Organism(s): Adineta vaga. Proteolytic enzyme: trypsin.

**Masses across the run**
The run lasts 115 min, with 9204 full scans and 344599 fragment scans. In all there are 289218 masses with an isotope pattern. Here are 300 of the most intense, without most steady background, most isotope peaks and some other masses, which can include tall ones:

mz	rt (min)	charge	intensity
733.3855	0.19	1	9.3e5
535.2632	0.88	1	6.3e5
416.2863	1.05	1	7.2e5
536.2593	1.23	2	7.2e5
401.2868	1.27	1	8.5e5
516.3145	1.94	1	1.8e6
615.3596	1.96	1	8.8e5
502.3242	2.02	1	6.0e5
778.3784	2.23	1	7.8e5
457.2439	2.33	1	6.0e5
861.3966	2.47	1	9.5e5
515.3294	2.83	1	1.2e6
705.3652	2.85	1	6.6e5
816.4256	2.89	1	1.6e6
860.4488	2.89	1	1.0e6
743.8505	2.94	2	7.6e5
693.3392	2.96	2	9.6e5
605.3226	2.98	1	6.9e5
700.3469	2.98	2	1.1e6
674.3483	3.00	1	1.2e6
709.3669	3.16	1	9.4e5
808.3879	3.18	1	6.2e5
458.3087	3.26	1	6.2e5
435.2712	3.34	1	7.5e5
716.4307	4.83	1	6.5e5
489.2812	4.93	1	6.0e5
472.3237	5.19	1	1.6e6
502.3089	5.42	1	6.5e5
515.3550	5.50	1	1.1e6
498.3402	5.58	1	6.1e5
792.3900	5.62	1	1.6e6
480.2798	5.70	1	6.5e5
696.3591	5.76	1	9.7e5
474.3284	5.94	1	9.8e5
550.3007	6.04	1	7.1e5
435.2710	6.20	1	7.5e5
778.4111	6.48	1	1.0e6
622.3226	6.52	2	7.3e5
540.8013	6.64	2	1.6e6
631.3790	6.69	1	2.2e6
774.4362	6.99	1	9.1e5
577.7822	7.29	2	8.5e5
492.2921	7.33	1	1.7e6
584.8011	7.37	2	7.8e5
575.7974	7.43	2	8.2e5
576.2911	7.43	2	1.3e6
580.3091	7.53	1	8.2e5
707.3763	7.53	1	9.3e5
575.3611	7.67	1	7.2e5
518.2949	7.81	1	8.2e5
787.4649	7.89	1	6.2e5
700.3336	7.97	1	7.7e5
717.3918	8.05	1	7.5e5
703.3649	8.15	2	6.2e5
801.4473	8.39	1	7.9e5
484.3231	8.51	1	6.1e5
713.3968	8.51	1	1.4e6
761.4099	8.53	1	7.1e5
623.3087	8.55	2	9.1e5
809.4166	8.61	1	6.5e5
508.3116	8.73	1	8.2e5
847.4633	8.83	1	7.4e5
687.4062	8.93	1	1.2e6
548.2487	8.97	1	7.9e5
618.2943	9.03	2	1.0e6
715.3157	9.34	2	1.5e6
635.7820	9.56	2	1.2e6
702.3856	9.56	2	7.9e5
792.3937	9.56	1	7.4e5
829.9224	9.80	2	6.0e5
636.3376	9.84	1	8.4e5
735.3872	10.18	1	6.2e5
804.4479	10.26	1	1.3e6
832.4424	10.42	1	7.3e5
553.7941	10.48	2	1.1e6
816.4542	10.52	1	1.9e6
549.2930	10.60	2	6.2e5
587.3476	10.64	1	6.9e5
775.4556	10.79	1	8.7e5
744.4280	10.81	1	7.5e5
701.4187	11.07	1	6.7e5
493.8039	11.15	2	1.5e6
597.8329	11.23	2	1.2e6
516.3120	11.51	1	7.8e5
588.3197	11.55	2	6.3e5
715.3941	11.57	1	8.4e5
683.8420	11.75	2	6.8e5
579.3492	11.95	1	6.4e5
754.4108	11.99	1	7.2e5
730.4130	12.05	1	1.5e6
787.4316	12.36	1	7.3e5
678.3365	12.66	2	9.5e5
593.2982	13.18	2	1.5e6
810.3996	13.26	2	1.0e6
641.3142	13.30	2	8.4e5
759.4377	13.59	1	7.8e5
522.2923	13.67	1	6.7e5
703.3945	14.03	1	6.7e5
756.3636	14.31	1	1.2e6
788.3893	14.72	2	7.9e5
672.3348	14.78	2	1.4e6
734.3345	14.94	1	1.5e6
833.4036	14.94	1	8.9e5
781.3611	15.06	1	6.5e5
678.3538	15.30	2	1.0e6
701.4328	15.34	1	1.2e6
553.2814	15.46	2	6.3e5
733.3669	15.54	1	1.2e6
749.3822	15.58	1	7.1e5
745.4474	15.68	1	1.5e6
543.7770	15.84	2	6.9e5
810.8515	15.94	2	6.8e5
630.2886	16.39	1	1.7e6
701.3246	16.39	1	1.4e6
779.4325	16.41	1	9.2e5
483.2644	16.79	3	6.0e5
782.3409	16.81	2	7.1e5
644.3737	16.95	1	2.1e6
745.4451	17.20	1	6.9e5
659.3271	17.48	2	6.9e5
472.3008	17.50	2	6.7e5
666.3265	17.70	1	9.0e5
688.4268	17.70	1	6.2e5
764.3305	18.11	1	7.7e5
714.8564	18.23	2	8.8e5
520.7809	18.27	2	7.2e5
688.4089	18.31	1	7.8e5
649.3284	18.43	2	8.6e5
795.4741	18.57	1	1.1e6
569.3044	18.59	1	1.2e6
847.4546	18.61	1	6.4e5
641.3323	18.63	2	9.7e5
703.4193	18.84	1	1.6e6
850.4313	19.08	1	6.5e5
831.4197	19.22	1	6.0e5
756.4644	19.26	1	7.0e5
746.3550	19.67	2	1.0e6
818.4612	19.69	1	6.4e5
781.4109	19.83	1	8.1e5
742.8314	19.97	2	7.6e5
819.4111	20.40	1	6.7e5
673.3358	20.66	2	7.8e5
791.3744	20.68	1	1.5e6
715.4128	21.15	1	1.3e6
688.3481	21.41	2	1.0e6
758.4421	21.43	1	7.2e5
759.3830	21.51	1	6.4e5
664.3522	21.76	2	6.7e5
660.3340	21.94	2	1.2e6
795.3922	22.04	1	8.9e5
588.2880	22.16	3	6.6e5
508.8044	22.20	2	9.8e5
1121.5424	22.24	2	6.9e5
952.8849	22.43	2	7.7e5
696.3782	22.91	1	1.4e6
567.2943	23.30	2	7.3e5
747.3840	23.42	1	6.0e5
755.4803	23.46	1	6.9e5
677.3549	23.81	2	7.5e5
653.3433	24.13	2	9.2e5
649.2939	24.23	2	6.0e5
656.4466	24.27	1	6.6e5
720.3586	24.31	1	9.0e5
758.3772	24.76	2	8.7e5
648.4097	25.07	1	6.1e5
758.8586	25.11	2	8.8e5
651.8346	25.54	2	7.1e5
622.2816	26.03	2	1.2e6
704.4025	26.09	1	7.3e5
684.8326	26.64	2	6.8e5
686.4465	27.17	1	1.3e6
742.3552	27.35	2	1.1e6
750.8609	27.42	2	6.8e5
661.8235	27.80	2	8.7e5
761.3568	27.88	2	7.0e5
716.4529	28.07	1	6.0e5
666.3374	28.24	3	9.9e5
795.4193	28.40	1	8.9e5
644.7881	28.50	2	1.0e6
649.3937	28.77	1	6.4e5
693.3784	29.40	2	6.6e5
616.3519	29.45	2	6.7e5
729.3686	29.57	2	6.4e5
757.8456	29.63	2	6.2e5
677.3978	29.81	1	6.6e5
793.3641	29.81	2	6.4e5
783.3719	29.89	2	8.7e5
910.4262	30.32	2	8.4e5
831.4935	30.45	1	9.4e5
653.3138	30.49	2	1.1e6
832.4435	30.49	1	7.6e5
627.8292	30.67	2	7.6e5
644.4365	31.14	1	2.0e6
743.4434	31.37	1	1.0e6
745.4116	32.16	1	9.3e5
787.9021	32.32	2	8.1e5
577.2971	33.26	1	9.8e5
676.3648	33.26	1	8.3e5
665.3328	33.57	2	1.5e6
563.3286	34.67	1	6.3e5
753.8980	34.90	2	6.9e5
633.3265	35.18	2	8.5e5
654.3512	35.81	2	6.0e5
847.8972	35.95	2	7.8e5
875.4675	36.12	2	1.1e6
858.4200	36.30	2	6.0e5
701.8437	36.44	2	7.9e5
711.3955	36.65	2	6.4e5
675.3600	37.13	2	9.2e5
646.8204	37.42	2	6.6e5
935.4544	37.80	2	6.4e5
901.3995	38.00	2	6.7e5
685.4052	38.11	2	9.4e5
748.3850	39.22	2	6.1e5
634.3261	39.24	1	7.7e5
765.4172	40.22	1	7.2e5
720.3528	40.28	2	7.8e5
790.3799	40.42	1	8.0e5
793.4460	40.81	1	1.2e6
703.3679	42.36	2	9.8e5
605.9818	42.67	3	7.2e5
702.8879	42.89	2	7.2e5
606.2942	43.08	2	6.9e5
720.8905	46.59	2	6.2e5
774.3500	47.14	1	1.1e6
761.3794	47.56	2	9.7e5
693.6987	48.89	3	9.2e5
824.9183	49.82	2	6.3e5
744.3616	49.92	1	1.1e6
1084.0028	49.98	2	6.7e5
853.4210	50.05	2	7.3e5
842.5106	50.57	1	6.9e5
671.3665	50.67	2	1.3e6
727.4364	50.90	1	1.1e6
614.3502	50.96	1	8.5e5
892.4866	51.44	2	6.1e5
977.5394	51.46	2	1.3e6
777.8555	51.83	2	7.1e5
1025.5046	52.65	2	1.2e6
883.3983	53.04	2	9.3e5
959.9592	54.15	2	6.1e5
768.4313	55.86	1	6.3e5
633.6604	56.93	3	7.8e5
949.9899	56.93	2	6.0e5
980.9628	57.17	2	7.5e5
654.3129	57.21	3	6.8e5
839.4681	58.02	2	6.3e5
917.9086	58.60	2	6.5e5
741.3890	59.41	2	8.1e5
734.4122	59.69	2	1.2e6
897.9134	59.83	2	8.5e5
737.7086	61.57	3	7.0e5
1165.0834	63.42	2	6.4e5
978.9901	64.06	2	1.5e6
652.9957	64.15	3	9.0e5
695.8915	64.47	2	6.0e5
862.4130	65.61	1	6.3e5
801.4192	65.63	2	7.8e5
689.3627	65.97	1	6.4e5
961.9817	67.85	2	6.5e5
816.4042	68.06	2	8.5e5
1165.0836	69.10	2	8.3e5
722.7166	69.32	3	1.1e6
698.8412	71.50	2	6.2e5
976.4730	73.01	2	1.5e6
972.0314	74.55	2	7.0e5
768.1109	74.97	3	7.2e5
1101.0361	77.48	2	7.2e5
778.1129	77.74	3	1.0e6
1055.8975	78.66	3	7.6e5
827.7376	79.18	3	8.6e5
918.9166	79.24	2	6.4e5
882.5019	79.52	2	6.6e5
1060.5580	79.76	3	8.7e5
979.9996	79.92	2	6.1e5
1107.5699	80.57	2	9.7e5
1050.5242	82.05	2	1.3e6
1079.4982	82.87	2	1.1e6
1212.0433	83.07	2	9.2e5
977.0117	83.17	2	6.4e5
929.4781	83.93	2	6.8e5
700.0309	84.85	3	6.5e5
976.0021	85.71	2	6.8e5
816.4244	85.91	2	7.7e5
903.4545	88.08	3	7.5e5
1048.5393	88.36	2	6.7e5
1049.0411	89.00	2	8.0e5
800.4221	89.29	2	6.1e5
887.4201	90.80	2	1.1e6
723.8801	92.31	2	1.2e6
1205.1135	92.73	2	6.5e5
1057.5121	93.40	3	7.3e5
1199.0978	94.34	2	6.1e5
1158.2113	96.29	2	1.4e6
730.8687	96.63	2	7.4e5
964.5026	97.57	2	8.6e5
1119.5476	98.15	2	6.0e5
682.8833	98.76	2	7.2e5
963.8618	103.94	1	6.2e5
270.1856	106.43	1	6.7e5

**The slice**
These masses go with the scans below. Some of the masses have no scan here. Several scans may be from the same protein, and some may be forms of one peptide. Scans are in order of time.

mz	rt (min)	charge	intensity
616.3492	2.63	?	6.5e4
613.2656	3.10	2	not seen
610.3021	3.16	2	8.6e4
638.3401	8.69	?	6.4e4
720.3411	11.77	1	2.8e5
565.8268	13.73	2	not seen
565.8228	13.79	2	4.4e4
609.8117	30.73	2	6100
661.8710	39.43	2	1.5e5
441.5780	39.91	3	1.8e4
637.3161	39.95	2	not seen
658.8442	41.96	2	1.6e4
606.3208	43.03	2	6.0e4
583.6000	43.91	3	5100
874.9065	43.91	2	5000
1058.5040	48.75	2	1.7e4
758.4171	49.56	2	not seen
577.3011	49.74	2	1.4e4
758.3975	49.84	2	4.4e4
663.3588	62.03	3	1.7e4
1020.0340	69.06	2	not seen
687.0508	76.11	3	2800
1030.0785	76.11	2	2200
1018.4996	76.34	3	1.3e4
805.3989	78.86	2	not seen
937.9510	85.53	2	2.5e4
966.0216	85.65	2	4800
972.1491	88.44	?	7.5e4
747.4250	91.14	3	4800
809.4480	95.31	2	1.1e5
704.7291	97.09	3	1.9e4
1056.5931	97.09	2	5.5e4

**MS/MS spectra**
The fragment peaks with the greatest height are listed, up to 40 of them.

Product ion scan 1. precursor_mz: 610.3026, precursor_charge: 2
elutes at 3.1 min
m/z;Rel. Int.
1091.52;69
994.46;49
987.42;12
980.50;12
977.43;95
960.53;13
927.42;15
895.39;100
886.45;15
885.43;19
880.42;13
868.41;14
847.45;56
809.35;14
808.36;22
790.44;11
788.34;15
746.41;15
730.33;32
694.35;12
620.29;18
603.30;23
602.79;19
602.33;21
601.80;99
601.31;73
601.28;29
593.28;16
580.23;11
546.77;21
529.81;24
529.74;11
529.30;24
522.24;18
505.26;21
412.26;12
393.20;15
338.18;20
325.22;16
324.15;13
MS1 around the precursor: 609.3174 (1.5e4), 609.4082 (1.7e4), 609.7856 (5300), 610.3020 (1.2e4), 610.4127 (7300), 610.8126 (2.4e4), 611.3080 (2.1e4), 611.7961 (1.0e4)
Likeliest peptide: KPVSSTDAMQR [90%]
From: Diphosphomevalonate decarboxylase (EDS130_LOCUS13204, A0A814EL02, Adineta ricciae)
Fragment annotation:
505.26	y4
620.29	y5 +D
808.36	y7 +ST
895.39	y8 +S
994.46	y9 +V
1091.52	y10 +P
325.22	b3 +KPV
412.26	b4 +S
977.43	y9-NH3
601.31	parent-H2O 2+
601.80	parent-NH3 2+

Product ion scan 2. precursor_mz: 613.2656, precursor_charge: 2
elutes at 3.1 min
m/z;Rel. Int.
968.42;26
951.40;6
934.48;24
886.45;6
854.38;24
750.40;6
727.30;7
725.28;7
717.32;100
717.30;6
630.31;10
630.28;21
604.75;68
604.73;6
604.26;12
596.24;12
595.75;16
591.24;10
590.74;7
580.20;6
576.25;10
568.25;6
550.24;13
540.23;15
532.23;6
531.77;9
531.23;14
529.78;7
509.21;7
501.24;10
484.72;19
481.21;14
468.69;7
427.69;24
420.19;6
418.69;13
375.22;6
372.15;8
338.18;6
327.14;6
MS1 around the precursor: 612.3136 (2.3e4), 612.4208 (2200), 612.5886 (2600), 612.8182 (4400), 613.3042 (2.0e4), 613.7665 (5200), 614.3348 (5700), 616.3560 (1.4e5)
Likeliest peptide: unidentified

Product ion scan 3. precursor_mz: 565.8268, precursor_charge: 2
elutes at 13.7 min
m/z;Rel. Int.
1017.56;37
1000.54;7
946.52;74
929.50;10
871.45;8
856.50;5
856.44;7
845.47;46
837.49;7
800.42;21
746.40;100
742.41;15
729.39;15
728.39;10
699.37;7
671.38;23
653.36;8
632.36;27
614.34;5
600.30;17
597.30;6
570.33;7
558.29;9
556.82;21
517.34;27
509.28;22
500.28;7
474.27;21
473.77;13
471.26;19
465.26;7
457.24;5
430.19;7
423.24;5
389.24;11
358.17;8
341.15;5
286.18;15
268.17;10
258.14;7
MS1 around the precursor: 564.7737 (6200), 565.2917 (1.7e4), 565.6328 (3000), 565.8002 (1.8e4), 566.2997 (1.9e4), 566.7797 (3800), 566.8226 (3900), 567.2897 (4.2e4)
Likeliest peptide: LATVNDKIEK [99%]
From: Diphosphomevalonate decarboxylase (EDS130_LOCUS13204, A0A814EL02, Adineta ricciae)
Fragment annotation:
389.24	y3 +IEK
517.34	y4 +K
632.36	y5 +D
746.40	y6 +N
845.47	y7 +V
423.24	y7 2+
946.52	y8 +T
473.77	y8 2+
1017.56	y9 +A
509.28	y9 2+
286.18	b3 +LAT
742.41	b7
258.14	y2-H2O
728.39	y6-H2O
729.39	y6-NH3
1000.54	y9-NH3
500.28	y9-H2O 2+
268.17	b3-H2O
837.49	b8-H2O
556.82	parent-H2O 2+
358.17	int NDK
430.19	int TVND
457.24	int VNDK
471.26	int NDKI

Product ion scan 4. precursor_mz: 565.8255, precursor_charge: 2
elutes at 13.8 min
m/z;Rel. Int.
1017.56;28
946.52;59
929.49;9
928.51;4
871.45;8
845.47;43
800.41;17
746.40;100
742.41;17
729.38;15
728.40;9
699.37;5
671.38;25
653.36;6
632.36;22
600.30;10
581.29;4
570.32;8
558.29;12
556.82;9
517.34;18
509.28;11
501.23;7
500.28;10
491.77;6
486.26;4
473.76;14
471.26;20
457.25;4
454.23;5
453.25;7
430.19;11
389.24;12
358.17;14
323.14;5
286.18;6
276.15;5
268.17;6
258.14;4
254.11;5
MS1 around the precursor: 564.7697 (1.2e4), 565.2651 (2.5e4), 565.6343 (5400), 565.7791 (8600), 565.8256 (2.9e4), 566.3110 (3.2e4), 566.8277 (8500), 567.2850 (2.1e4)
The same precursor as scan 3 and at about the same time. The peaks in common include scan 3's y4, y5, y6, y7, y8, y8 2+, y9 and y9 2+.
Likeliest peptide: LATVNDKIEK [99%]
From: Diphosphomevalonate decarboxylase (EDS130_LOCUS13204, A0A814EL02, Adineta ricciae)
Fragment annotation:
276.15	y2 +EK
389.24	y3 +I
517.34	y4 +K
632.36	y5 +D
746.40	y6 +N
845.47	y7 +V
946.52	y8 +T
473.76	y8 2+
1017.56	y9 +A
509.28	y9 2+
286.18	b3 +LAT
742.41	b7
258.14	y2-H2O
728.40	y6-H2O
729.38	y6-NH3
928.51	y8-H2O
929.49	y8-NH3
500.28	y9-H2O 2+
268.17	b3-H2O
556.82	parent-H2O 2+
358.17	int NDK
430.19	int TVND
471.26	int NDKI

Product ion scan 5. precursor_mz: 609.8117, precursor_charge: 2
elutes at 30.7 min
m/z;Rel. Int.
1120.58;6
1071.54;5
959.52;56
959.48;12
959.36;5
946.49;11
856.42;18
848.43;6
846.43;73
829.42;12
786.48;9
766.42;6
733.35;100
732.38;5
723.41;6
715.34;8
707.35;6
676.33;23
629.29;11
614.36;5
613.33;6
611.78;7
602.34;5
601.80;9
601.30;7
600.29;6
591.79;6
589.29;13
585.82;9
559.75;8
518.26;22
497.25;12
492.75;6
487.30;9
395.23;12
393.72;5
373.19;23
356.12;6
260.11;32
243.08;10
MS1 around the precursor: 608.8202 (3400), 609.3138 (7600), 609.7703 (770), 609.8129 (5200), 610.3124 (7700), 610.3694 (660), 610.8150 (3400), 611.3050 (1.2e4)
Likeliest peptide: MQLLGSAGNEAK [99%]
From: a variant or close relative of NFACT RNA-binding domain-containing protein (IZO911_LOCUS11468, A0A813YMP0, Adineta steineri)
Fragment annotation:
518.26	y5
589.29	y6 +A
676.33	y7 +S
733.35	y8 +G
846.43	y9 +L
959.52	y10 +L
260.11	b2 +MQ
373.19	b3 +L
715.34	y8-H2O
243.08	b2-NH3
601.30	parent-NH3 2+
601.80	parent-NH3 2+ isotope

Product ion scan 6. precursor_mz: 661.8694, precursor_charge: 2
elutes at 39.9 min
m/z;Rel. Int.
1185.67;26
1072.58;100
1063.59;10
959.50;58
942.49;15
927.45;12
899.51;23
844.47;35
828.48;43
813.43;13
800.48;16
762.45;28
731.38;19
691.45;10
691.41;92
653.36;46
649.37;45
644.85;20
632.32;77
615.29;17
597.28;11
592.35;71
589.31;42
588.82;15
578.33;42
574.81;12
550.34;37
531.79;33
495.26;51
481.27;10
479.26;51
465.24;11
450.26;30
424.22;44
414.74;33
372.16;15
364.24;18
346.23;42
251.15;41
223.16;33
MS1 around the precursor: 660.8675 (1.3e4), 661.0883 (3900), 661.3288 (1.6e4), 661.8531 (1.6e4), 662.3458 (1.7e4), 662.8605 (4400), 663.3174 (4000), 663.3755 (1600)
Likeliest peptide: HLIDLVHAYNK [99%]
From: Diphosphomevalonate decarboxylase (EDS130_LOCUS13204, A0A814EL02, Adineta ricciae)
Fragment annotation:
424.22	y3 +YNK
495.26	y4 +A
632.32	y5 +H
731.38	y6 +V
844.47	y7 +L
959.50	y8 +D
1072.58	y9 +I
1185.67	y10 +L
251.15	b2 +HL
364.24	b3 +I
479.26	b4 +D
592.35	b5 +L
691.41	b6 +V
828.48	b7 +H
414.74	b7 2+
899.51	b8 +A
450.26	b8 2+
531.79	b9 2+ +Y
588.82	b10 2+ +N
615.29	y5-NH3
346.23	b3-H2O
223.16	a2
800.48	a7
653.36	parent-NH3 2+

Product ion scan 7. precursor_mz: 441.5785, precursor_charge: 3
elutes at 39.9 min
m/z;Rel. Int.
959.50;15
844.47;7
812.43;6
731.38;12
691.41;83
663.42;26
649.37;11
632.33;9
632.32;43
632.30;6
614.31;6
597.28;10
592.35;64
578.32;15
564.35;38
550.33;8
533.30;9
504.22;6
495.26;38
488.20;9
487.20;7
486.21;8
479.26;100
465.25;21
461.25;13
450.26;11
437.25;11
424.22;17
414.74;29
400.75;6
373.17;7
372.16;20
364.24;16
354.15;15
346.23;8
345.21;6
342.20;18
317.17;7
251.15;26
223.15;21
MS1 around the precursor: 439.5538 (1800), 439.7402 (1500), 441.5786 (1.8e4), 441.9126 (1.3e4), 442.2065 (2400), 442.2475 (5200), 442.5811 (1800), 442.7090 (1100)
The same neutral mass as scan 6, at another charge and at about the same time. Shared peaks include scan 6's b7 2+, b8 2+, y3, y4, y5, y6, y7 and y8.
Likeliest peptide: HLIDLVHAYNK [99%]
From: Diphosphomevalonate decarboxylase (EDS130_LOCUS13204, A0A814EL02, Adineta ricciae)
Fragment annotation:
424.22	y3 +YNK
495.26	y4 +A
632.32	y5 +H
731.38	y6 +V
844.47	y7 +L
959.50	y8 +D
251.15	b2 +HL
364.24	b3 +I
479.26	b4 +D
592.35	b5 +L
691.41	b6 +V
414.74	b7 2+ +H
450.26	b8 2+ +A
346.23	b3-H2O
461.25	b4-H2O
223.15	a2
564.35	a5
663.42	a6
342.20	int LID
465.25	int DLVH
486.21	int HAYN

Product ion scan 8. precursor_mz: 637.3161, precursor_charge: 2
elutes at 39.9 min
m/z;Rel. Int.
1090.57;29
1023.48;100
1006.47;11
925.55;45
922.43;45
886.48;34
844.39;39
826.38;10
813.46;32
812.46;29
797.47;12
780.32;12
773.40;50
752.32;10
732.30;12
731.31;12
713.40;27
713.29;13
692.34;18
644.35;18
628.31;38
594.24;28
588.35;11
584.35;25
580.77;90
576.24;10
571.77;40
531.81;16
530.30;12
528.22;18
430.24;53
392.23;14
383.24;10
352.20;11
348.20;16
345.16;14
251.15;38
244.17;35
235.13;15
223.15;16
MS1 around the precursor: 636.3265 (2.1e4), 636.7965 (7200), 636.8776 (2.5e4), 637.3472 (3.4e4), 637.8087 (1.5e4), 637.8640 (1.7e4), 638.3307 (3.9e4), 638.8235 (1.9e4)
Likeliest peptide: IHTTEFDWPK [99%]
From: NFACT RNA-binding domain-containing protein (IZO911_LOCUS11468, A0A813YMP0, Adineta steineri)
Fragment annotation:
244.17	y2 +PK
430.24	y3 +W
692.34	y5 +FD
922.43	y7 +TE
1023.48	y8 +T
580.77	y9 2+ +H
251.15	b2 +IH
352.20	b3 +T
844.39	b7
571.77	y9-H2O 2+
826.38	b7-H2O
223.15	a2
628.31	parent-H2O 2+

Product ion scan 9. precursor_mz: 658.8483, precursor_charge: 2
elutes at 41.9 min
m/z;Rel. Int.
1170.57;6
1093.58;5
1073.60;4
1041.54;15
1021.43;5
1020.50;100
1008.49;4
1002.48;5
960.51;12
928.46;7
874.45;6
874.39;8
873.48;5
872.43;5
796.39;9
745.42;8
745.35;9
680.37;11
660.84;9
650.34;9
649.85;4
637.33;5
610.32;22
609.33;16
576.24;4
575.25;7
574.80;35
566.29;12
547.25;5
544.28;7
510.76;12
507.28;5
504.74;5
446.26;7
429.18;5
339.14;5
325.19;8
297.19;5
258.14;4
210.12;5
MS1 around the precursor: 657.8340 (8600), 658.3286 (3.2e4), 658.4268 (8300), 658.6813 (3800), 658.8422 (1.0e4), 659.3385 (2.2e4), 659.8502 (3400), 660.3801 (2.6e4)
Likeliest peptide: PAKPQDAYGLEK [99%]
From: UDP-glucose 6-dehydrogenase (BJG266_LOCUS18020, A0A814PE28, Adineta steineri)
Fragment annotation:
446.26	y4
609.33	y5 +Y
680.37	y6 +A
1020.50	y9 +PQD
510.76	y9 2+
574.80	y10 2+ +K
610.32	y11 2+ +A
297.19	b3 +PAK
637.33	b6 +PQD
928.46	b9 +AYG
1041.54	b10 +L
1170.57	b11 +E
258.14	y2-H2O
1002.48	y9-H2O
566.29	y10-NH3 2+
649.85	parent-H2O 2+
650.34	parent-NH3 2+
575.25	int PQDAY

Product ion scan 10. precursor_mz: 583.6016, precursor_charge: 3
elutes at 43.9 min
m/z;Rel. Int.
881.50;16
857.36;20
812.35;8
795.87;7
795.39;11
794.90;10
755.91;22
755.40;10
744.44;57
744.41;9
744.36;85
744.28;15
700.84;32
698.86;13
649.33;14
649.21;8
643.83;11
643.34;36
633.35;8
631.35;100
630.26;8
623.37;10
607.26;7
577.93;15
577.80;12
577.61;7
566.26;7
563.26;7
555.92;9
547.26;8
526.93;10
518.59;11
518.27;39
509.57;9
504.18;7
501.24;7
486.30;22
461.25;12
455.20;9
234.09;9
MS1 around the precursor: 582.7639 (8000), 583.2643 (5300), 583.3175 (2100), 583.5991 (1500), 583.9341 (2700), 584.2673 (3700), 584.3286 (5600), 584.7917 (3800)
Likeliest peptide: C[+57.0215]TSDMC[+57.0215]LHLLGGTQR [99%]
From: YjeF N-terminal domain-containing protein (KXQ929_LOCUS30397, A0A819R169, Adineta steineri)
Fragment annotation:
461.25	y4
518.27	y5 +G
631.35	y6 +L
744.44	y7 +L
881.50	y8 +H
577.80	y10 2+ +C[+57.0215]L
700.84	y12 2+ +DM
744.36	y13 2+ +S
501.24	y5-NH3
607.26	b10-H2O 2+
234.09	a2
577.93	parent-NH3 3+

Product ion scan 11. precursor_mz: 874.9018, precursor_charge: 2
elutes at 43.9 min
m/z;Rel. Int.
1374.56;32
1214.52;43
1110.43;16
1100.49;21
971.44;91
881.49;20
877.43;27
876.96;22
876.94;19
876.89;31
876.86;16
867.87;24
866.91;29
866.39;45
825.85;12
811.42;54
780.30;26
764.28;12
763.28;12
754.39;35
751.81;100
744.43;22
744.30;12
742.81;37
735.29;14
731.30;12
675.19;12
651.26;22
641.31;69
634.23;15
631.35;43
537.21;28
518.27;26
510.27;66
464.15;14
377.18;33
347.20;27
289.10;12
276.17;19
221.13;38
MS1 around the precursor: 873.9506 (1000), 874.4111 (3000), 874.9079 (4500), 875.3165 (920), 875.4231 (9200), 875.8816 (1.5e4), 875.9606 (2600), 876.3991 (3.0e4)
The same neutral mass as scan 10, in a different charge state and at about the same time. Shared peaks include that scan's y5, y6, y7 and y8.
Likeliest peptide: C[+57.0215]TSDMC[+57.0215]LHLLGGTQR [90%]
From: YjeF N-terminal domain-containing protein (KXQ929_LOCUS30397, A0A819R169, Adineta steineri)
Fragment annotation:
518.27	y5
631.35	y6 +L
744.43	y7 +L
881.49	y8 +H
464.15	b4
866.39	parent-NH3 2+
Likely co-fragmented peptide: TFQC[+57.0215]NEC[+57.0215]GLMYATR, 2+, precursor 875.87. Ions: y2 276.17, y3 347.20, b3 377.18, y4 510.27, b4 537.21, y6 754.39, y7 811.42, y8 971.44, y9 1100.49, b9 1110.43, y10 1214.52, y11 1374.56

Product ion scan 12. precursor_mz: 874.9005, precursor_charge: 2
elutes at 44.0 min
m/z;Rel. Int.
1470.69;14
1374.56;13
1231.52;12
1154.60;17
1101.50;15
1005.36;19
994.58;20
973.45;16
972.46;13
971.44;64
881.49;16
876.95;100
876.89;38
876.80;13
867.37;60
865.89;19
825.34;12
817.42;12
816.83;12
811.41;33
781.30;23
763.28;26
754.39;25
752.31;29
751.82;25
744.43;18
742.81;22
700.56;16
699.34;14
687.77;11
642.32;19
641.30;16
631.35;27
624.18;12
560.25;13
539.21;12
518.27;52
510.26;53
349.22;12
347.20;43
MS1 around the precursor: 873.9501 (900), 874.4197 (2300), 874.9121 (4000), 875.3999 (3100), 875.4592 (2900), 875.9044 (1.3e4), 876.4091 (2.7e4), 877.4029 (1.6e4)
The same precursor as scan 11 and at about the same time. The peaks in common include that scan's y5, y6, y7 and y8.
Likeliest peptide: C[+57.0215]TSDMC[+57.0215]LHLLGGTQR [90%]
From: YjeF N-terminal domain-containing protein (KXQ929_LOCUS30397, A0A819R169, Adineta steineri)
Fragment annotation:
518.27	y5
631.35	y6 +L
744.43	y7 +L
881.49	y8 +H
994.58	y9 +L
1154.60	y10 +C[+57.0215]
1005.36	b8
1231.52	b10 +LL
1470.69	y13-NH3
865.89	parent-H2O 2+
Likely co-fragmented peptide: TFQC[+57.0215]NEC[+57.0215]GLMYATR, 2+, precursor 875.87. Ions: y3 347.20, y5 641.30, y6 754.39, y7 811.41, y8 971.44, y11 1374.56

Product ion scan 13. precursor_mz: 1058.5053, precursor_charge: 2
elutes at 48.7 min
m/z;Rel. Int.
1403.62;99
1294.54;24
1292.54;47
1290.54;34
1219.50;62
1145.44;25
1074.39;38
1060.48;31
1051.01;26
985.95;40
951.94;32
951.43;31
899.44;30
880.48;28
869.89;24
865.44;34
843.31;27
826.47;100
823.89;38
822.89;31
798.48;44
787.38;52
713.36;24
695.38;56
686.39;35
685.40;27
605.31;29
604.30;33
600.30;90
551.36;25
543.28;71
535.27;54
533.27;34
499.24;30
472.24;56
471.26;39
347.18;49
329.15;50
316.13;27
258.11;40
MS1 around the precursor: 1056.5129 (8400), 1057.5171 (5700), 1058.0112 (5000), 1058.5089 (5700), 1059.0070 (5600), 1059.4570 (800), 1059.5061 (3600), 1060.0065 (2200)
Likeliest peptide: TLQEAGILAC[+57.0215]C[+57.0215]HSAAWEAK [99%]
From: NFACT RNA-binding domain-containing protein (IZO911_LOCUS11468, A0A813YMP0, Adineta steineri)
Fragment annotation:
533.27	y4
604.30	y5 +A
899.44	y8 +HSA
1219.50	y10 +C[+57.0215]C[+57.0215]
1290.54	y11 +A
1403.62	y12 +L
787.38	y14 2+ +GI
822.89	y15 2+ +A
951.43	y17 2+ +QE
472.24	b4
543.28	b5 +A
600.30	b6 +G
826.47	b8 +IL
695.38	b7-H2O
880.48	b9-NH3
798.48	a8
316.13	int WE
329.15	int QEA

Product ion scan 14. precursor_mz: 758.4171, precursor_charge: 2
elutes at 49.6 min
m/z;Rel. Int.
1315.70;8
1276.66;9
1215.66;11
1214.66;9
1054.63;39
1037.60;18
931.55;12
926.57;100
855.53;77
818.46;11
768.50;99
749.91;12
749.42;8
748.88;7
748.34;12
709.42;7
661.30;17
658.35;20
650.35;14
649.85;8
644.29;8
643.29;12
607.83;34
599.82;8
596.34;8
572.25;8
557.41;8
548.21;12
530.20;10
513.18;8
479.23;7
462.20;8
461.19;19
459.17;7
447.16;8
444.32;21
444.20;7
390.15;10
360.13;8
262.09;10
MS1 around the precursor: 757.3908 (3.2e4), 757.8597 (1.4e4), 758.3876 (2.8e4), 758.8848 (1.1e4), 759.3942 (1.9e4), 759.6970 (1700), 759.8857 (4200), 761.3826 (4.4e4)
Likeliest peptide: SVTC[+71.0371]QASPNIALIK [40%]
From: Diphosphomevalonate decarboxylase (EDS130_LOCUS13204, A0A814EL02, Adineta ricciae), if the peptide is right
Fragment annotation:
444.32	y4
557.41	y5 +I
768.50	y7 +PN
855.53	y8 +S
926.57	y9 +A
1054.63	y10 +Q
462.20	b4
661.30	b6 +QA
748.34	b7 +S
1037.60	y10-NH3
572.25	b5-H2O
643.29	b6-H2O
749.42	parent-H2O 2+
749.91	parent-NH3 2+
461.19	int C[+71.0371]QAS

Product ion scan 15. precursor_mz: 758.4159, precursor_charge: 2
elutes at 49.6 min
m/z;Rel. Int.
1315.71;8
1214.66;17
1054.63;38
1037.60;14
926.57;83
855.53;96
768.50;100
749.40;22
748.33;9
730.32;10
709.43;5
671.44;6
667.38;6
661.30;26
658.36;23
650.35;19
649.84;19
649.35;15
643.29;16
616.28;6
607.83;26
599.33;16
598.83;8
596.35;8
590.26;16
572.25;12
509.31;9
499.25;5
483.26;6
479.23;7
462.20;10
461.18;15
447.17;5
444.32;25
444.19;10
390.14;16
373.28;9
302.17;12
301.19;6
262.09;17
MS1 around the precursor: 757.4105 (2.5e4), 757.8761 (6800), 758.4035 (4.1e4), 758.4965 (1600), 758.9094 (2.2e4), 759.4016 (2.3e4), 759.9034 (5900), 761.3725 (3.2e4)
Likeliest peptide: SVTC[+71.0371]QASPNIALIK [70%]
From: Diphosphomevalonate decarboxylase (EDS130_LOCUS13204, A0A814EL02, Adineta ricciae), if the peptide is right
Fragment annotation:
373.28	y3 +LIK
444.32	y4 +A
671.44	y6 +NI
768.50	y7 +P
855.53	y8 +S
926.57	y9 +A
1054.63	y10 +Q
462.20	b4
590.26	b5 +Q
661.30	b6 +A
748.33	b7 +S
1037.60	y10-NH3
444.19	b4-H2O
572.25	b5-H2O
643.29	b6-H2O
730.32	b7-H2O
749.40	parent-H2O 2+
461.18	int C[+71.0371]QAS
509.31	int PNIAL

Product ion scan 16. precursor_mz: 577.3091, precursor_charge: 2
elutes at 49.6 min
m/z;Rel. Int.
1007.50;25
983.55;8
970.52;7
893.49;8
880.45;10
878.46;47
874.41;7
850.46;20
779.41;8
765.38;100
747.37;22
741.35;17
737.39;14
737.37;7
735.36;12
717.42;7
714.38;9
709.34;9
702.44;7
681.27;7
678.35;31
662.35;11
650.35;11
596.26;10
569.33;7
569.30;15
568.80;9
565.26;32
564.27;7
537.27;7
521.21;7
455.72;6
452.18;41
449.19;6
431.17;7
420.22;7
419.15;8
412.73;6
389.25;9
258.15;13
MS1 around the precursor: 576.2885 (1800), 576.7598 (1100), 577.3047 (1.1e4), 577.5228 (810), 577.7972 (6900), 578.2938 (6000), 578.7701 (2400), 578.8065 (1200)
Likeliest peptide: QPED[-18.0106]LISLEK [20%]; alternatively QPE[-18.0106]DLISLEK [20%]
From: NFACT RNA-binding domain-containing protein (IZO911_LOCUS11468, A0A813YMP0, Adineta steineri), if the peptide is right
Fragment annotation, taking the likeliest candidate:
702.44	y6
452.18	b4
565.26	b5 +L
678.35	b6 +I
765.38	b7 +S
878.46	b8 +L
1007.50	b9 +E
258.15	y2-H2O
747.37	b7-H2O
537.27	a5
650.35	a6
737.39	a7
850.46	a8
568.80	parent-NH3 2+

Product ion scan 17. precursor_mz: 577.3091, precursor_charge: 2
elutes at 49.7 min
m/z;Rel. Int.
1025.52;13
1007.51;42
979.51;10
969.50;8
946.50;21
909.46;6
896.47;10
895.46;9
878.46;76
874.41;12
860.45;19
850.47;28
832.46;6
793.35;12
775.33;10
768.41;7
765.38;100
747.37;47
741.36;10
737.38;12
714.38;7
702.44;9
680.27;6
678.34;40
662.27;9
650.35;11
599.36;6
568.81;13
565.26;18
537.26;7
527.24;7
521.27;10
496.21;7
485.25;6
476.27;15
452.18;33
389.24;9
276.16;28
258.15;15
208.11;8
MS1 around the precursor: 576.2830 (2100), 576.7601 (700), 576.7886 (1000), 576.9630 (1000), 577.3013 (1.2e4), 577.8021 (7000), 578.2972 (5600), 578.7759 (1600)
Likeliest peptide: QPED[-18.0106]LISLEK [30%]; alternatively QPE[-18.0106]DLISLEK [25%]
From: NFACT RNA-binding domain-containing protein (IZO911_LOCUS11468, A0A813YMP0, Adineta steineri), if the peptide is right
Fragment annotation, taking the likeliest candidate:
276.16	y2 +EK
389.24	y3 +L
476.27	y4 +S
702.44	y6 +LI
452.18	b4
565.26	b5 +L
678.34	b6 +I
765.38	b7 +S
878.46	b8 +L
1007.51	b9 +E
258.15	y2-H2O
208.11	b2-H2O
747.37	b7-H2O
860.45	b8-H2O
537.26	a5
650.35	a6
737.38	a7
850.47	a8
979.51	a9

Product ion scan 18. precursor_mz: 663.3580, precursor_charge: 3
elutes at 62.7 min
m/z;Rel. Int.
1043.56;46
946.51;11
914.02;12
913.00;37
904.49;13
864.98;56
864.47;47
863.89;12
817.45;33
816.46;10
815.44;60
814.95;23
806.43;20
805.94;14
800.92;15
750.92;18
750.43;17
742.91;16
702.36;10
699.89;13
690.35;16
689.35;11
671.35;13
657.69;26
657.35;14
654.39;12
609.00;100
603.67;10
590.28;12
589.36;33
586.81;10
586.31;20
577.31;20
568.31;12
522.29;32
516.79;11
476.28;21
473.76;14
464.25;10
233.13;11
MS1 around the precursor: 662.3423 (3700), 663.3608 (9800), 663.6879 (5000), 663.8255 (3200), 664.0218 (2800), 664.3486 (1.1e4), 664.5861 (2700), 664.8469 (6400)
Likeliest peptide: YPIESVKQPEDLISLEK [99%]
From: NFACT RNA-binding domain-containing protein (IZO911_LOCUS11468, A0A813YMP0, Adineta steineri)
Fragment annotation:
476.28	y4
589.36	y5 +I
946.51	y8 +EDL
473.76	y8 2+
1043.56	y9 +P
522.29	y9 2+
699.89	y12 2+ +VKQ
864.47	y15 2+ +IES
913.00	y16 2+ +P
609.00	y16 3+
590.28	b5
689.35	b6 +V
817.45	b7 +K
586.31	b10 2+ +QPE
904.49	y16-NH3 2+
671.35	b6-H2O
464.25	b8-H2O 2+
577.31	b10-H2O 2+
233.13	a2
657.35	parent-H2O 3+
657.69	parent-NH3 3+
654.39	int PIESVK
864.98	y15 2+ isotope

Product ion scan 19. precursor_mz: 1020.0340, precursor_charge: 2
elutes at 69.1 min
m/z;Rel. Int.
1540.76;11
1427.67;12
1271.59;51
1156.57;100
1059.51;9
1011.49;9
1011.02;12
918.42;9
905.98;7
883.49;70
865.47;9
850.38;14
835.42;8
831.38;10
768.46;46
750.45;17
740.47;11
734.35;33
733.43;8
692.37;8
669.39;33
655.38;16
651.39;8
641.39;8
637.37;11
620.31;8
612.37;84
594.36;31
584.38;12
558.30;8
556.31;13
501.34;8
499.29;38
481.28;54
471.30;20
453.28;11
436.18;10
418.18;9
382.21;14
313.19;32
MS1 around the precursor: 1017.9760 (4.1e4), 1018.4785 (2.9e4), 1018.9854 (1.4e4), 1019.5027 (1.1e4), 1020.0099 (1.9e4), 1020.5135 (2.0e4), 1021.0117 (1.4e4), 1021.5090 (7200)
Likeliest peptide: LQASVIGVDPPLDGGAIEC[+57.0215]K [99%]
From: YjeF N-terminal domain-containing protein (KXQ929_LOCUS30397, A0A819R169, Adineta steineri)
Fragment annotation:
436.18	y3 +EC[+57.0215]K
620.31	y5 +AI
734.35	y7 +GG
1059.51	y10 +PLD
1156.57	y11 +P
1271.59	y12 +D
1427.67	y14 +GV
1540.76	y15 +I
313.19	b3 +LQA
499.29	b5 +SV
612.37	b6 +I
669.39	b7 +G
768.46	b8 +V
883.49	b9 +D
418.18	y3-H2O
382.21	b4-H2O
481.28	b5-H2O
594.36	b6-H2O
651.39	b7-H2O
750.45	b8-H2O
865.47	b9-H2O
471.30	a5
584.38	a6
641.39	a7
740.47	a8
1011.02	parent-H2O 2+

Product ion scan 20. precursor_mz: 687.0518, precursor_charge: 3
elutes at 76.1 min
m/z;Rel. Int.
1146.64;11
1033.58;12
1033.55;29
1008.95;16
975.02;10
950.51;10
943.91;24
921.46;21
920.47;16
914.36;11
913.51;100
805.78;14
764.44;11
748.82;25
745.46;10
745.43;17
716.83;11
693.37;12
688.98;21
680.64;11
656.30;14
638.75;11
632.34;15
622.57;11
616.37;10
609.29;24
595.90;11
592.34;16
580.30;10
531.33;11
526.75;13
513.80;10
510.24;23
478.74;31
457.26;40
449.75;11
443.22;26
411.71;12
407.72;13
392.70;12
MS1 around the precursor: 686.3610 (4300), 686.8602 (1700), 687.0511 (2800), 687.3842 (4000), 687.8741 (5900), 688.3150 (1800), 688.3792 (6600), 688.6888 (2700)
Likeliest peptide: KYLTDEGLIIPAINTELR [90%]
From: YjeF N-terminal domain-containing protein (KXQ929_LOCUS30397, A0A819R169, Adineta steineri)
Fragment annotation:
632.34	y5
745.43	y6 +I
913.51	y8 +PA
457.26	y8 2+
513.80	y9 2+ +I
920.47	b8
1033.55	b9 +I
1146.64	b10 +I

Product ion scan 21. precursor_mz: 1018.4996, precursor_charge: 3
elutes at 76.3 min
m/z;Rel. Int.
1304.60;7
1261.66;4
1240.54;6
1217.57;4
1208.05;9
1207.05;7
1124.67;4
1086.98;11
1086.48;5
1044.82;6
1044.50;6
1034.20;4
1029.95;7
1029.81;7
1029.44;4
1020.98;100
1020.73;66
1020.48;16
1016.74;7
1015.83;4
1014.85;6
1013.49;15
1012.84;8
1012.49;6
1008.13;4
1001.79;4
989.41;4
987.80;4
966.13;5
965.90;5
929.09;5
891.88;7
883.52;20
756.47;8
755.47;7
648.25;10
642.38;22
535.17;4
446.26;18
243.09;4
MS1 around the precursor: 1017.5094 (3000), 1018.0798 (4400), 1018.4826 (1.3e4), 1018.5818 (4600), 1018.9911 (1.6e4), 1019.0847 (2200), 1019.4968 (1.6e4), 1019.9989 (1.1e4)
Likeliest peptide: C[+57.0215]DQMILEHNNGPIDYEQIQLPVPTTK [90%]
From: a variant or close relative of YjeF N-terminal domain-containing protein (KXQ929_LOCUS30397, A0A819R169, Adineta steineri)
Fragment annotation:
446.26	y4
642.38	y6 +PV
755.47	y7 +L
883.52	y8 +Q
1124.67	y10 +QI
535.17	b4
648.25	b5 +I
1029.44	b17 2+
1304.60	b22 2+
891.88	b15-H2O 2+
1012.49	parent-H2O 3+
1012.84	parent-NH3 3+
1029.95	b17 2+ isotope

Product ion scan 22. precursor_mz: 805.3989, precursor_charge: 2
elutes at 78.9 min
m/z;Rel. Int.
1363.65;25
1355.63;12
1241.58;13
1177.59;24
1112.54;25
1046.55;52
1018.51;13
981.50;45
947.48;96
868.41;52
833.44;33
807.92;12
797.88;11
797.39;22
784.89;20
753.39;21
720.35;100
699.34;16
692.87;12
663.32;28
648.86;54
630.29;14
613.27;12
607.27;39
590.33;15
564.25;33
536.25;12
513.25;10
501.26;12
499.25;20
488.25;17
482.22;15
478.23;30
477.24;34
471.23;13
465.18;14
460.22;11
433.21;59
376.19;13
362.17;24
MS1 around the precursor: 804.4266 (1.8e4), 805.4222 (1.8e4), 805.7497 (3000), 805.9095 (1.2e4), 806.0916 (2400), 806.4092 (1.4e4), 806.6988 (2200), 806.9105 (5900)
Likeliest peptide: not identified
A peptide near this m/z would explain some peaks: AALNEMIDYITSNR, 2+, precursor 805.90. Ions: y3 376.19, y4 477.24, b5 499.25, b6 630.29, y6 753.39, y7 868.41, y8 981.50, y9 1112.54, y10 1241.58, y11 1355.63

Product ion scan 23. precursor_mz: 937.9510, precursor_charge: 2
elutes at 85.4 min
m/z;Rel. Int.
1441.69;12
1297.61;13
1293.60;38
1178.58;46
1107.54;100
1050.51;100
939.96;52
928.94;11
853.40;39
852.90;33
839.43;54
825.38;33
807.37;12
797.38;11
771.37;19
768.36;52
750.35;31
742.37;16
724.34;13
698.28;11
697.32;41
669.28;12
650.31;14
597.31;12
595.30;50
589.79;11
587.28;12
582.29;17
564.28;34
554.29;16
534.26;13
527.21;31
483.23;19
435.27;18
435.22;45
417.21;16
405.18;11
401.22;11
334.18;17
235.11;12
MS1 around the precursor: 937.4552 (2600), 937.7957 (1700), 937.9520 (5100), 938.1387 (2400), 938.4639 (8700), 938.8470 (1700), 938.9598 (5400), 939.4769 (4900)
Likeliest peptide: VAYTFDAGPNPFC[+57.0215]FIR [99%]
From: Diphosphomevalonate decarboxylase (EDS130_LOCUS13204, A0A814EL02, Adineta ricciae)
Fragment annotation:
435.27	y3 +FIR
595.30	y4 +C[+57.0215]
742.37	y5 +F
839.43	y6 +P
1050.51	y8 +PN
1107.54	y9 +G
1178.58	y10 +A
589.79	y10 2+
1293.60	y11 +D
771.37	y13 2+ +TF
852.90	y14 2+ +Y
334.18	b3 +VAY
435.22	b4 +T
582.29	b5 +F
697.32	b6 +D
768.36	b7 +A
825.38	b8 +G
417.21	b4-H2O
564.28	b5-H2O
750.35	b7-H2O
807.37	b8-H2O
554.29	a5
797.38	a8
928.94	parent-H2O 2+
235.11	int AY
483.23	int AYTF
527.21	int YTFD
853.40	y14 2+ isotope

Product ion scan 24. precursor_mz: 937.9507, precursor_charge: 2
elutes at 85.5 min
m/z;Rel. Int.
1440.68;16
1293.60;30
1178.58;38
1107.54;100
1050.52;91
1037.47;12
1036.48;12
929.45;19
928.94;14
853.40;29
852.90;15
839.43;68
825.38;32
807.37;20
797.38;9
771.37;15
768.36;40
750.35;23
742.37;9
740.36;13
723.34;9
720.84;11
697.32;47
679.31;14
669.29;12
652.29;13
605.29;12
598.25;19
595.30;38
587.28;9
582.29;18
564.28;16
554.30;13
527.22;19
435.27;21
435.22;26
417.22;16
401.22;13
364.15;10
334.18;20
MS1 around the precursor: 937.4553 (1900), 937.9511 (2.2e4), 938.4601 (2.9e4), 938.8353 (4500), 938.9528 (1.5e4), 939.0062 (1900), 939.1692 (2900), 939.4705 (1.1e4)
The same precursor as scan 23 and at about the same time. Recurring here: scan 23's y5, y6, y8, y9, y10, y11, y13 2+ and y14 2+.
Likeliest peptide: VAYTFDAGPNPFC[+57.0215]FIR [99%]
From: Diphosphomevalonate decarboxylase (EDS130_LOCUS13204, A0A814EL02, Adineta ricciae)
Fragment annotation:
435.27	y3 +FIR
595.30	y4 +C[+57.0215]
742.37	y5 +F
839.43	y6 +P
1050.52	y8 +PN
1107.54	y9 +G
1178.58	y10 +A
1293.60	y11 +D
1440.68	y12 +F
720.84	y12 2+
771.37	y13 2+ +T
852.90	y14 2+ +Y
334.18	b3 +VAY
435.22	b4 +T
582.29	b5 +F
697.32	b6 +D
768.36	b7 +A
825.38	b8 +G
1036.48	b10 +PN
417.22	b4-H2O
564.28	b5-H2O
679.31	b6-H2O
750.35	b7-H2O
807.37	b8-H2O
554.30	a5
740.36	a7
797.38	a8
928.94	parent-H2O 2+
364.15	int TFD
527.22	int YTFD
853.40	y14 2+ isotope
929.45	parent-H2O 2+ isotope

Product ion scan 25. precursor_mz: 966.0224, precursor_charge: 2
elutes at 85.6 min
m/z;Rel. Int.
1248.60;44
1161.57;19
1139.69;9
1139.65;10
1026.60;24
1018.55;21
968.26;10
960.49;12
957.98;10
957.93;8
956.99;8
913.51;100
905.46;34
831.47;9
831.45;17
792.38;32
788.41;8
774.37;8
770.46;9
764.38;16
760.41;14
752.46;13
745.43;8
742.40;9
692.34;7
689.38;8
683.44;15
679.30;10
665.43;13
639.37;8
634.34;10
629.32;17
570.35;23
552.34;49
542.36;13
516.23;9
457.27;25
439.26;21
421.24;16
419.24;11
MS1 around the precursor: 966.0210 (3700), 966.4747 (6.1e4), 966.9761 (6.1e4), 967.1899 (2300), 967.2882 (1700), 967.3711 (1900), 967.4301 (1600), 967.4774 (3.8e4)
Compared with scan 20, this peptide measures about 128.10 Da lighter. Recurring here: scan 20's y6 and y8. Moved by the same mass: that scan's b8 to 792.38 (b7 here), b9 to 905.46 (b8 here), b10 to 1018.55 (b9 here).
Likeliest peptide: YLTDEGLIIPAINTELR [80%]
From: YjeF N-terminal domain-containing protein (KXQ929_LOCUS30397, A0A819R169, Adineta steineri), if the peptide is right
Fragment annotation:
745.43	y6
913.51	y8 +PA
1026.60	y9 +I
1139.69	y10 +I
570.35	y10 2+
679.30	b6
792.38	b7 +L
905.46	b8 +I
1018.55	b9 +I
774.37	b7-H2O
764.38	a7

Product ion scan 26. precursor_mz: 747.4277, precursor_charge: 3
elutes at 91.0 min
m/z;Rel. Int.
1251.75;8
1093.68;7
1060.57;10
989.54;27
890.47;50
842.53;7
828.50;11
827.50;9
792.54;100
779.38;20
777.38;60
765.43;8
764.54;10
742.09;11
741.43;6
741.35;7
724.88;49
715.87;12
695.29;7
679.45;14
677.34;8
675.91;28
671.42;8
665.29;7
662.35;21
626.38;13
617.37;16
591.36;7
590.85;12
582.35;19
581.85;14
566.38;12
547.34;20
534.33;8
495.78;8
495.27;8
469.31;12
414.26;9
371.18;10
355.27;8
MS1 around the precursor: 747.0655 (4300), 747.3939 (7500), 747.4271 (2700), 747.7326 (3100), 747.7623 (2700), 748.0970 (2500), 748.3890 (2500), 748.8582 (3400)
Likeliest peptide: KLLNPILPFGSAVLDEC[+57.0215]LLK [50%]; alternatively KILNPILPFGSAVLDEC[+57.0215]LLK [50%]
From: NFACT RNA-binding domain-containing protein (IZO911_LOCUS11468, A0A813YMP0, Adineta steineri)
Fragment annotation, taking the likeliest candidate:
662.35	y5
777.38	y6 +D
890.47	y7 +L
989.54	y8 +V
495.27	y8 2+
1060.57	y9 +A
724.88	y13 2+
355.27	b3 +KLL
469.31	b4 +N
679.45	b6 +PI
792.54	b7 +L
1093.68	b10 +PFG
547.34	b10 2+
590.85	b11 2+ +S
1251.75	b12 +A
626.38	b12 2+
675.91	b13 2+ +V
715.87	y13-H2O 2+
581.85	b11-H2O 2+
617.37	b12-H2O 2+
764.54	a7
741.43	parent-H2O 3+
495.78	y8 2+ isotope
582.35	b11-H2O 2+ isotope

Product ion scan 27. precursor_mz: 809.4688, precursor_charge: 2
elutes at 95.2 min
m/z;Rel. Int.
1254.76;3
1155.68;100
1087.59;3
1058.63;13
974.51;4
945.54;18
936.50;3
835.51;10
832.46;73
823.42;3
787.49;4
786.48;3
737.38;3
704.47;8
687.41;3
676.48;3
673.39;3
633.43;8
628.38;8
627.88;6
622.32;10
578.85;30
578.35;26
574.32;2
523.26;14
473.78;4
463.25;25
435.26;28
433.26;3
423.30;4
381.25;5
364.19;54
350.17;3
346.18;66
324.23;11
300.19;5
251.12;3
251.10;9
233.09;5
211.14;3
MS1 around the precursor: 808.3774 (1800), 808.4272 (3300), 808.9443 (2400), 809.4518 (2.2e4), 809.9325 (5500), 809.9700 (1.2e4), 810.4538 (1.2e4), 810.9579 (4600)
Likeliest peptide: YSLVPLLPLVAMSSK [99%]
From: YjeF N-terminal domain-containing protein (KXQ929_LOCUS30397, A0A819R169, Adineta steineri)
Fragment annotation:
523.26	y5
622.32	y6 +V
832.46	y8 +PL
945.54	y9 +L
1058.63	y10 +L
1155.68	y11 +P
578.35	y11 2+
1254.76	y12 +V
627.88	y12 2+
251.10	b2 +YS
364.19	b3 +L
463.25	b4 +V
673.39	b6 +PL
786.48	b7 +L
233.09	b2-H2O
346.18	b3-H2O
435.26	a4
300.19	int SLV
324.23	int PLL
423.30	int LVPL
578.85	y11 2+ isotope
628.38	y12 2+ isotope

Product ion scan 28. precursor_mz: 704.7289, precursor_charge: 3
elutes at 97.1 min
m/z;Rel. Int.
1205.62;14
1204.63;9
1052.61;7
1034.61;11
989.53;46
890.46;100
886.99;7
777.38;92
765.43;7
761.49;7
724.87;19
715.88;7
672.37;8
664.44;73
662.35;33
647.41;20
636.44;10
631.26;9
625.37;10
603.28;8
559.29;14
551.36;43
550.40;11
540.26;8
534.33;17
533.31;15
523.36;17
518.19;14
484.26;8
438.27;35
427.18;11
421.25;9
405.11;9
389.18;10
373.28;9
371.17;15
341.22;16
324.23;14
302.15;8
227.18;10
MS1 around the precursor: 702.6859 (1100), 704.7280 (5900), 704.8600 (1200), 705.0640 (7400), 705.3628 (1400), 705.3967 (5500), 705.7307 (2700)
Likeliest peptide: LLNPILPFGSAVLDEC[+57.0215]LLK [50%]; alternatively ILNPILPFGSAVLDEC[+57.0215]LLK [50%]
From: NFACT RNA-binding domain-containing protein (IZO911_LOCUS11468, A0A813YMP0, Adineta steineri)
Fragment annotation, taking the likeliest candidate:
373.28	y3 +LLK
533.31	y4 +C[+57.0215]
662.35	y5 +E
777.38	y6 +D
890.46	y7 +L
989.53	y8 +V
1204.63	y11 +GSA
724.87	y13 2+ +PF
227.18	b2 +LL
341.22	b3 +N
438.27	b4 +P
551.36	b5 +I
664.44	b6 +L
761.49	b7 +P
1052.61	b10 +FGS
421.25	b4-NH3
534.33	b5-NH3
647.41	b6-NH3
1034.61	b10-H2O
523.36	a5
636.44	a6
302.15	int PFG
324.23	int PIL
389.18	int PFGS
518.19	int LDEC[+57.0215]
559.29	int PFGSAV
625.37	int PILPFG

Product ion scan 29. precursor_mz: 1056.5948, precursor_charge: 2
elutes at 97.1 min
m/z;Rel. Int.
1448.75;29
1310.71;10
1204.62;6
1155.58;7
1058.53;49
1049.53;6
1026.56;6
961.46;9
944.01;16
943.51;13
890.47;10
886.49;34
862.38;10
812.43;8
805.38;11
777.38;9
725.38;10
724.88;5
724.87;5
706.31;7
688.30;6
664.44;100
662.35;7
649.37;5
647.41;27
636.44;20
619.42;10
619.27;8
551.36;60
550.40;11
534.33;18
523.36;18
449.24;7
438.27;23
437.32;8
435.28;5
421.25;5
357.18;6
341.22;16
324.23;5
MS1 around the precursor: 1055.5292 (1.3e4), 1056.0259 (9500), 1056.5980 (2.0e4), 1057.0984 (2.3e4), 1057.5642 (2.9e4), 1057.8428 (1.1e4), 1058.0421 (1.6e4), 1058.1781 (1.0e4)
Likeliest peptide: LLNPILPFGSAVLDEC[+57.0215]LLK [50%]; alternatively ILNPILPFGSAVLDEC[+57.0215]LLK [50%]
From: NFACT RNA-binding domain-containing protein (IZO911_LOCUS11468, A0A813YMP0, Adineta steineri)
Fragment annotation, taking the likeliest candidate:
662.35	y5
777.38	y6 +D
890.47	y7 +L
1204.62	y11
1448.75	y13 +PF
724.88	y13 2+
886.49	y16 2+ +PIL
943.51	y17 2+ +N
341.22	b3 +LLN
438.27	b4 +P
551.36	b5 +I
664.44	b6 +L
534.33	b5-NH3
647.41	b6-NH3
523.36	a5
636.44	a6
324.23	int PIL
944.01	y17 2+ isotope

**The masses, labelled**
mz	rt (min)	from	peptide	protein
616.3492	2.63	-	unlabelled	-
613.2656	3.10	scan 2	unlabelled	-
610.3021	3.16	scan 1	KPVSSTDAMQR	Diphosphomevalonate decarboxylase (A0A814EL02)
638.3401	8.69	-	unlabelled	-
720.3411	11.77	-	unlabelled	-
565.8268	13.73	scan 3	LATVNDKIEK	Diphosphomevalonate decarboxylase (A0A814EL02)
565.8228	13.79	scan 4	LATVNDKIEK	Diphosphomevalonate decarboxylase (A0A814EL02)
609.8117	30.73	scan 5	MQLLGSAGNEAK	a variant or close relative of NFACT RNA-binding domain-containing protein (A0A813YMP0)
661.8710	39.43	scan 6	HLIDLVHAYNK	Diphosphomevalonate decarboxylase (A0A814EL02)
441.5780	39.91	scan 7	HLIDLVHAYNK	Diphosphomevalonate decarboxylase (A0A814EL02)
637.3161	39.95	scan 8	IHTTEFDWPK	NFACT RNA-binding domain-containing protein (A0A813YMP0)
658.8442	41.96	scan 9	PAKPQDAYGLEK	UDP-glucose 6-dehydrogenase (A0A814PE28)
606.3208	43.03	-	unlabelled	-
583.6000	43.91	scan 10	C[+57.0215]TSDMC[+57.0215]LHLLGGTQR	YjeF N-terminal domain-containing protein (A0A819R169)
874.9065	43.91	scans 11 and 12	C[+57.0215]TSDMC[+57.0215]LHLLGGTQR	YjeF N-terminal domain-containing protein (A0A819R169)
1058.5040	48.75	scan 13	TLQEAGILAC[+57.0215]C[+57.0215]HSAAWEAK	NFACT RNA-binding domain-containing protein (A0A813YMP0)
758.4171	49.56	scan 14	SVTC[+71.0371]QASPNIALIK (only a guess)	Diphosphomevalonate decarboxylase (A0A814EL02), if the peptide is right
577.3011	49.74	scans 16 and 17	QPED[-18.0106]LISLEK (only a guess)	NFACT RNA-binding domain-containing protein (A0A813YMP0), if the peptide is right
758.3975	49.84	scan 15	SVTC[+71.0371]QASPNIALIK (uncertain)	Diphosphomevalonate decarboxylase (A0A814EL02), if the peptide is right
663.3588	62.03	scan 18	YPIESVKQPEDLISLEK	NFACT RNA-binding domain-containing protein (A0A813YMP0)
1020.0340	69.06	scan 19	LQASVIGVDPPLDGGAIEC[+57.0215]K	YjeF N-terminal domain-containing protein (A0A819R169)
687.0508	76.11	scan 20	KYLTDEGLIIPAINTELR	YjeF N-terminal domain-containing protein (A0A819R169)
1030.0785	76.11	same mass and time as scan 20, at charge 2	KYLTDEGLIIPAINTELR	YjeF N-terminal domain-containing protein (A0A819R169)
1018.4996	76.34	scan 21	C[+57.0215]DQMILEHNNGPIDYEQIQLPVPTTK	a variant or close relative of YjeF N-terminal domain-containing protein (A0A819R169)
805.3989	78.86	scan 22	unlabelled	-
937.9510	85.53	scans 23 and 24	VAYTFDAGPNPFC[+57.0215]FIR	Diphosphomevalonate decarboxylase (A0A814EL02)
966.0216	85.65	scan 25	YLTDEGLIIPAINTELR (uncertain)	YjeF N-terminal domain-containing protein (A0A819R169), if the peptide is right
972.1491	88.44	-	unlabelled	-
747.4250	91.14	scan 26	KLLNPILPFGSAVLDEC[+57.0215]LLK (I or L uncertain)	NFACT RNA-binding domain-containing protein (A0A813YMP0)
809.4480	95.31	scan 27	YSLVPLLPLVAMSSK	YjeF N-terminal domain-containing protein (A0A819R169)
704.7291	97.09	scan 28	LLNPILPFGSAVLDEC[+57.0215]LLK (I or L uncertain)	NFACT RNA-binding domain-containing protein (A0A813YMP0)
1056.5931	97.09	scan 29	LLNPILPFGSAVLDEC[+57.0215]LLK (I or L uncertain)	NFACT RNA-binding domain-containing protein (A0A813YMP0)

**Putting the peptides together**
- Scans 1, 3, 4, 6, 7, 23 and 24: 4 peptides of Diphosphomevalonate decarboxylase (EDS130_LOCUS13204, A0A814EL02, Adineta ricciae). These scans cover residues 193-203, 215-224, 268-278 and 287-302 of its 363 residues. Scans 14 and 15 may belong here too.
- Scans 5, 8, 13, 18, 26, 28 and 29: 6 peptides of NFACT RNA-binding domain-containing protein (IZO911_LOCUS11468, A0A813YMP0, Adineta steineri) or of its close relatives. Scans 16 and 17 may belong here too.
- Scans 10, 11, 12, 19, 20, 21 and 27: 5 peptides of YjeF N-terminal domain-containing protein (KXQ929_LOCUS30397, A0A819R169, Adineta steineri) or of its close relatives. Scan 25 may belong here too.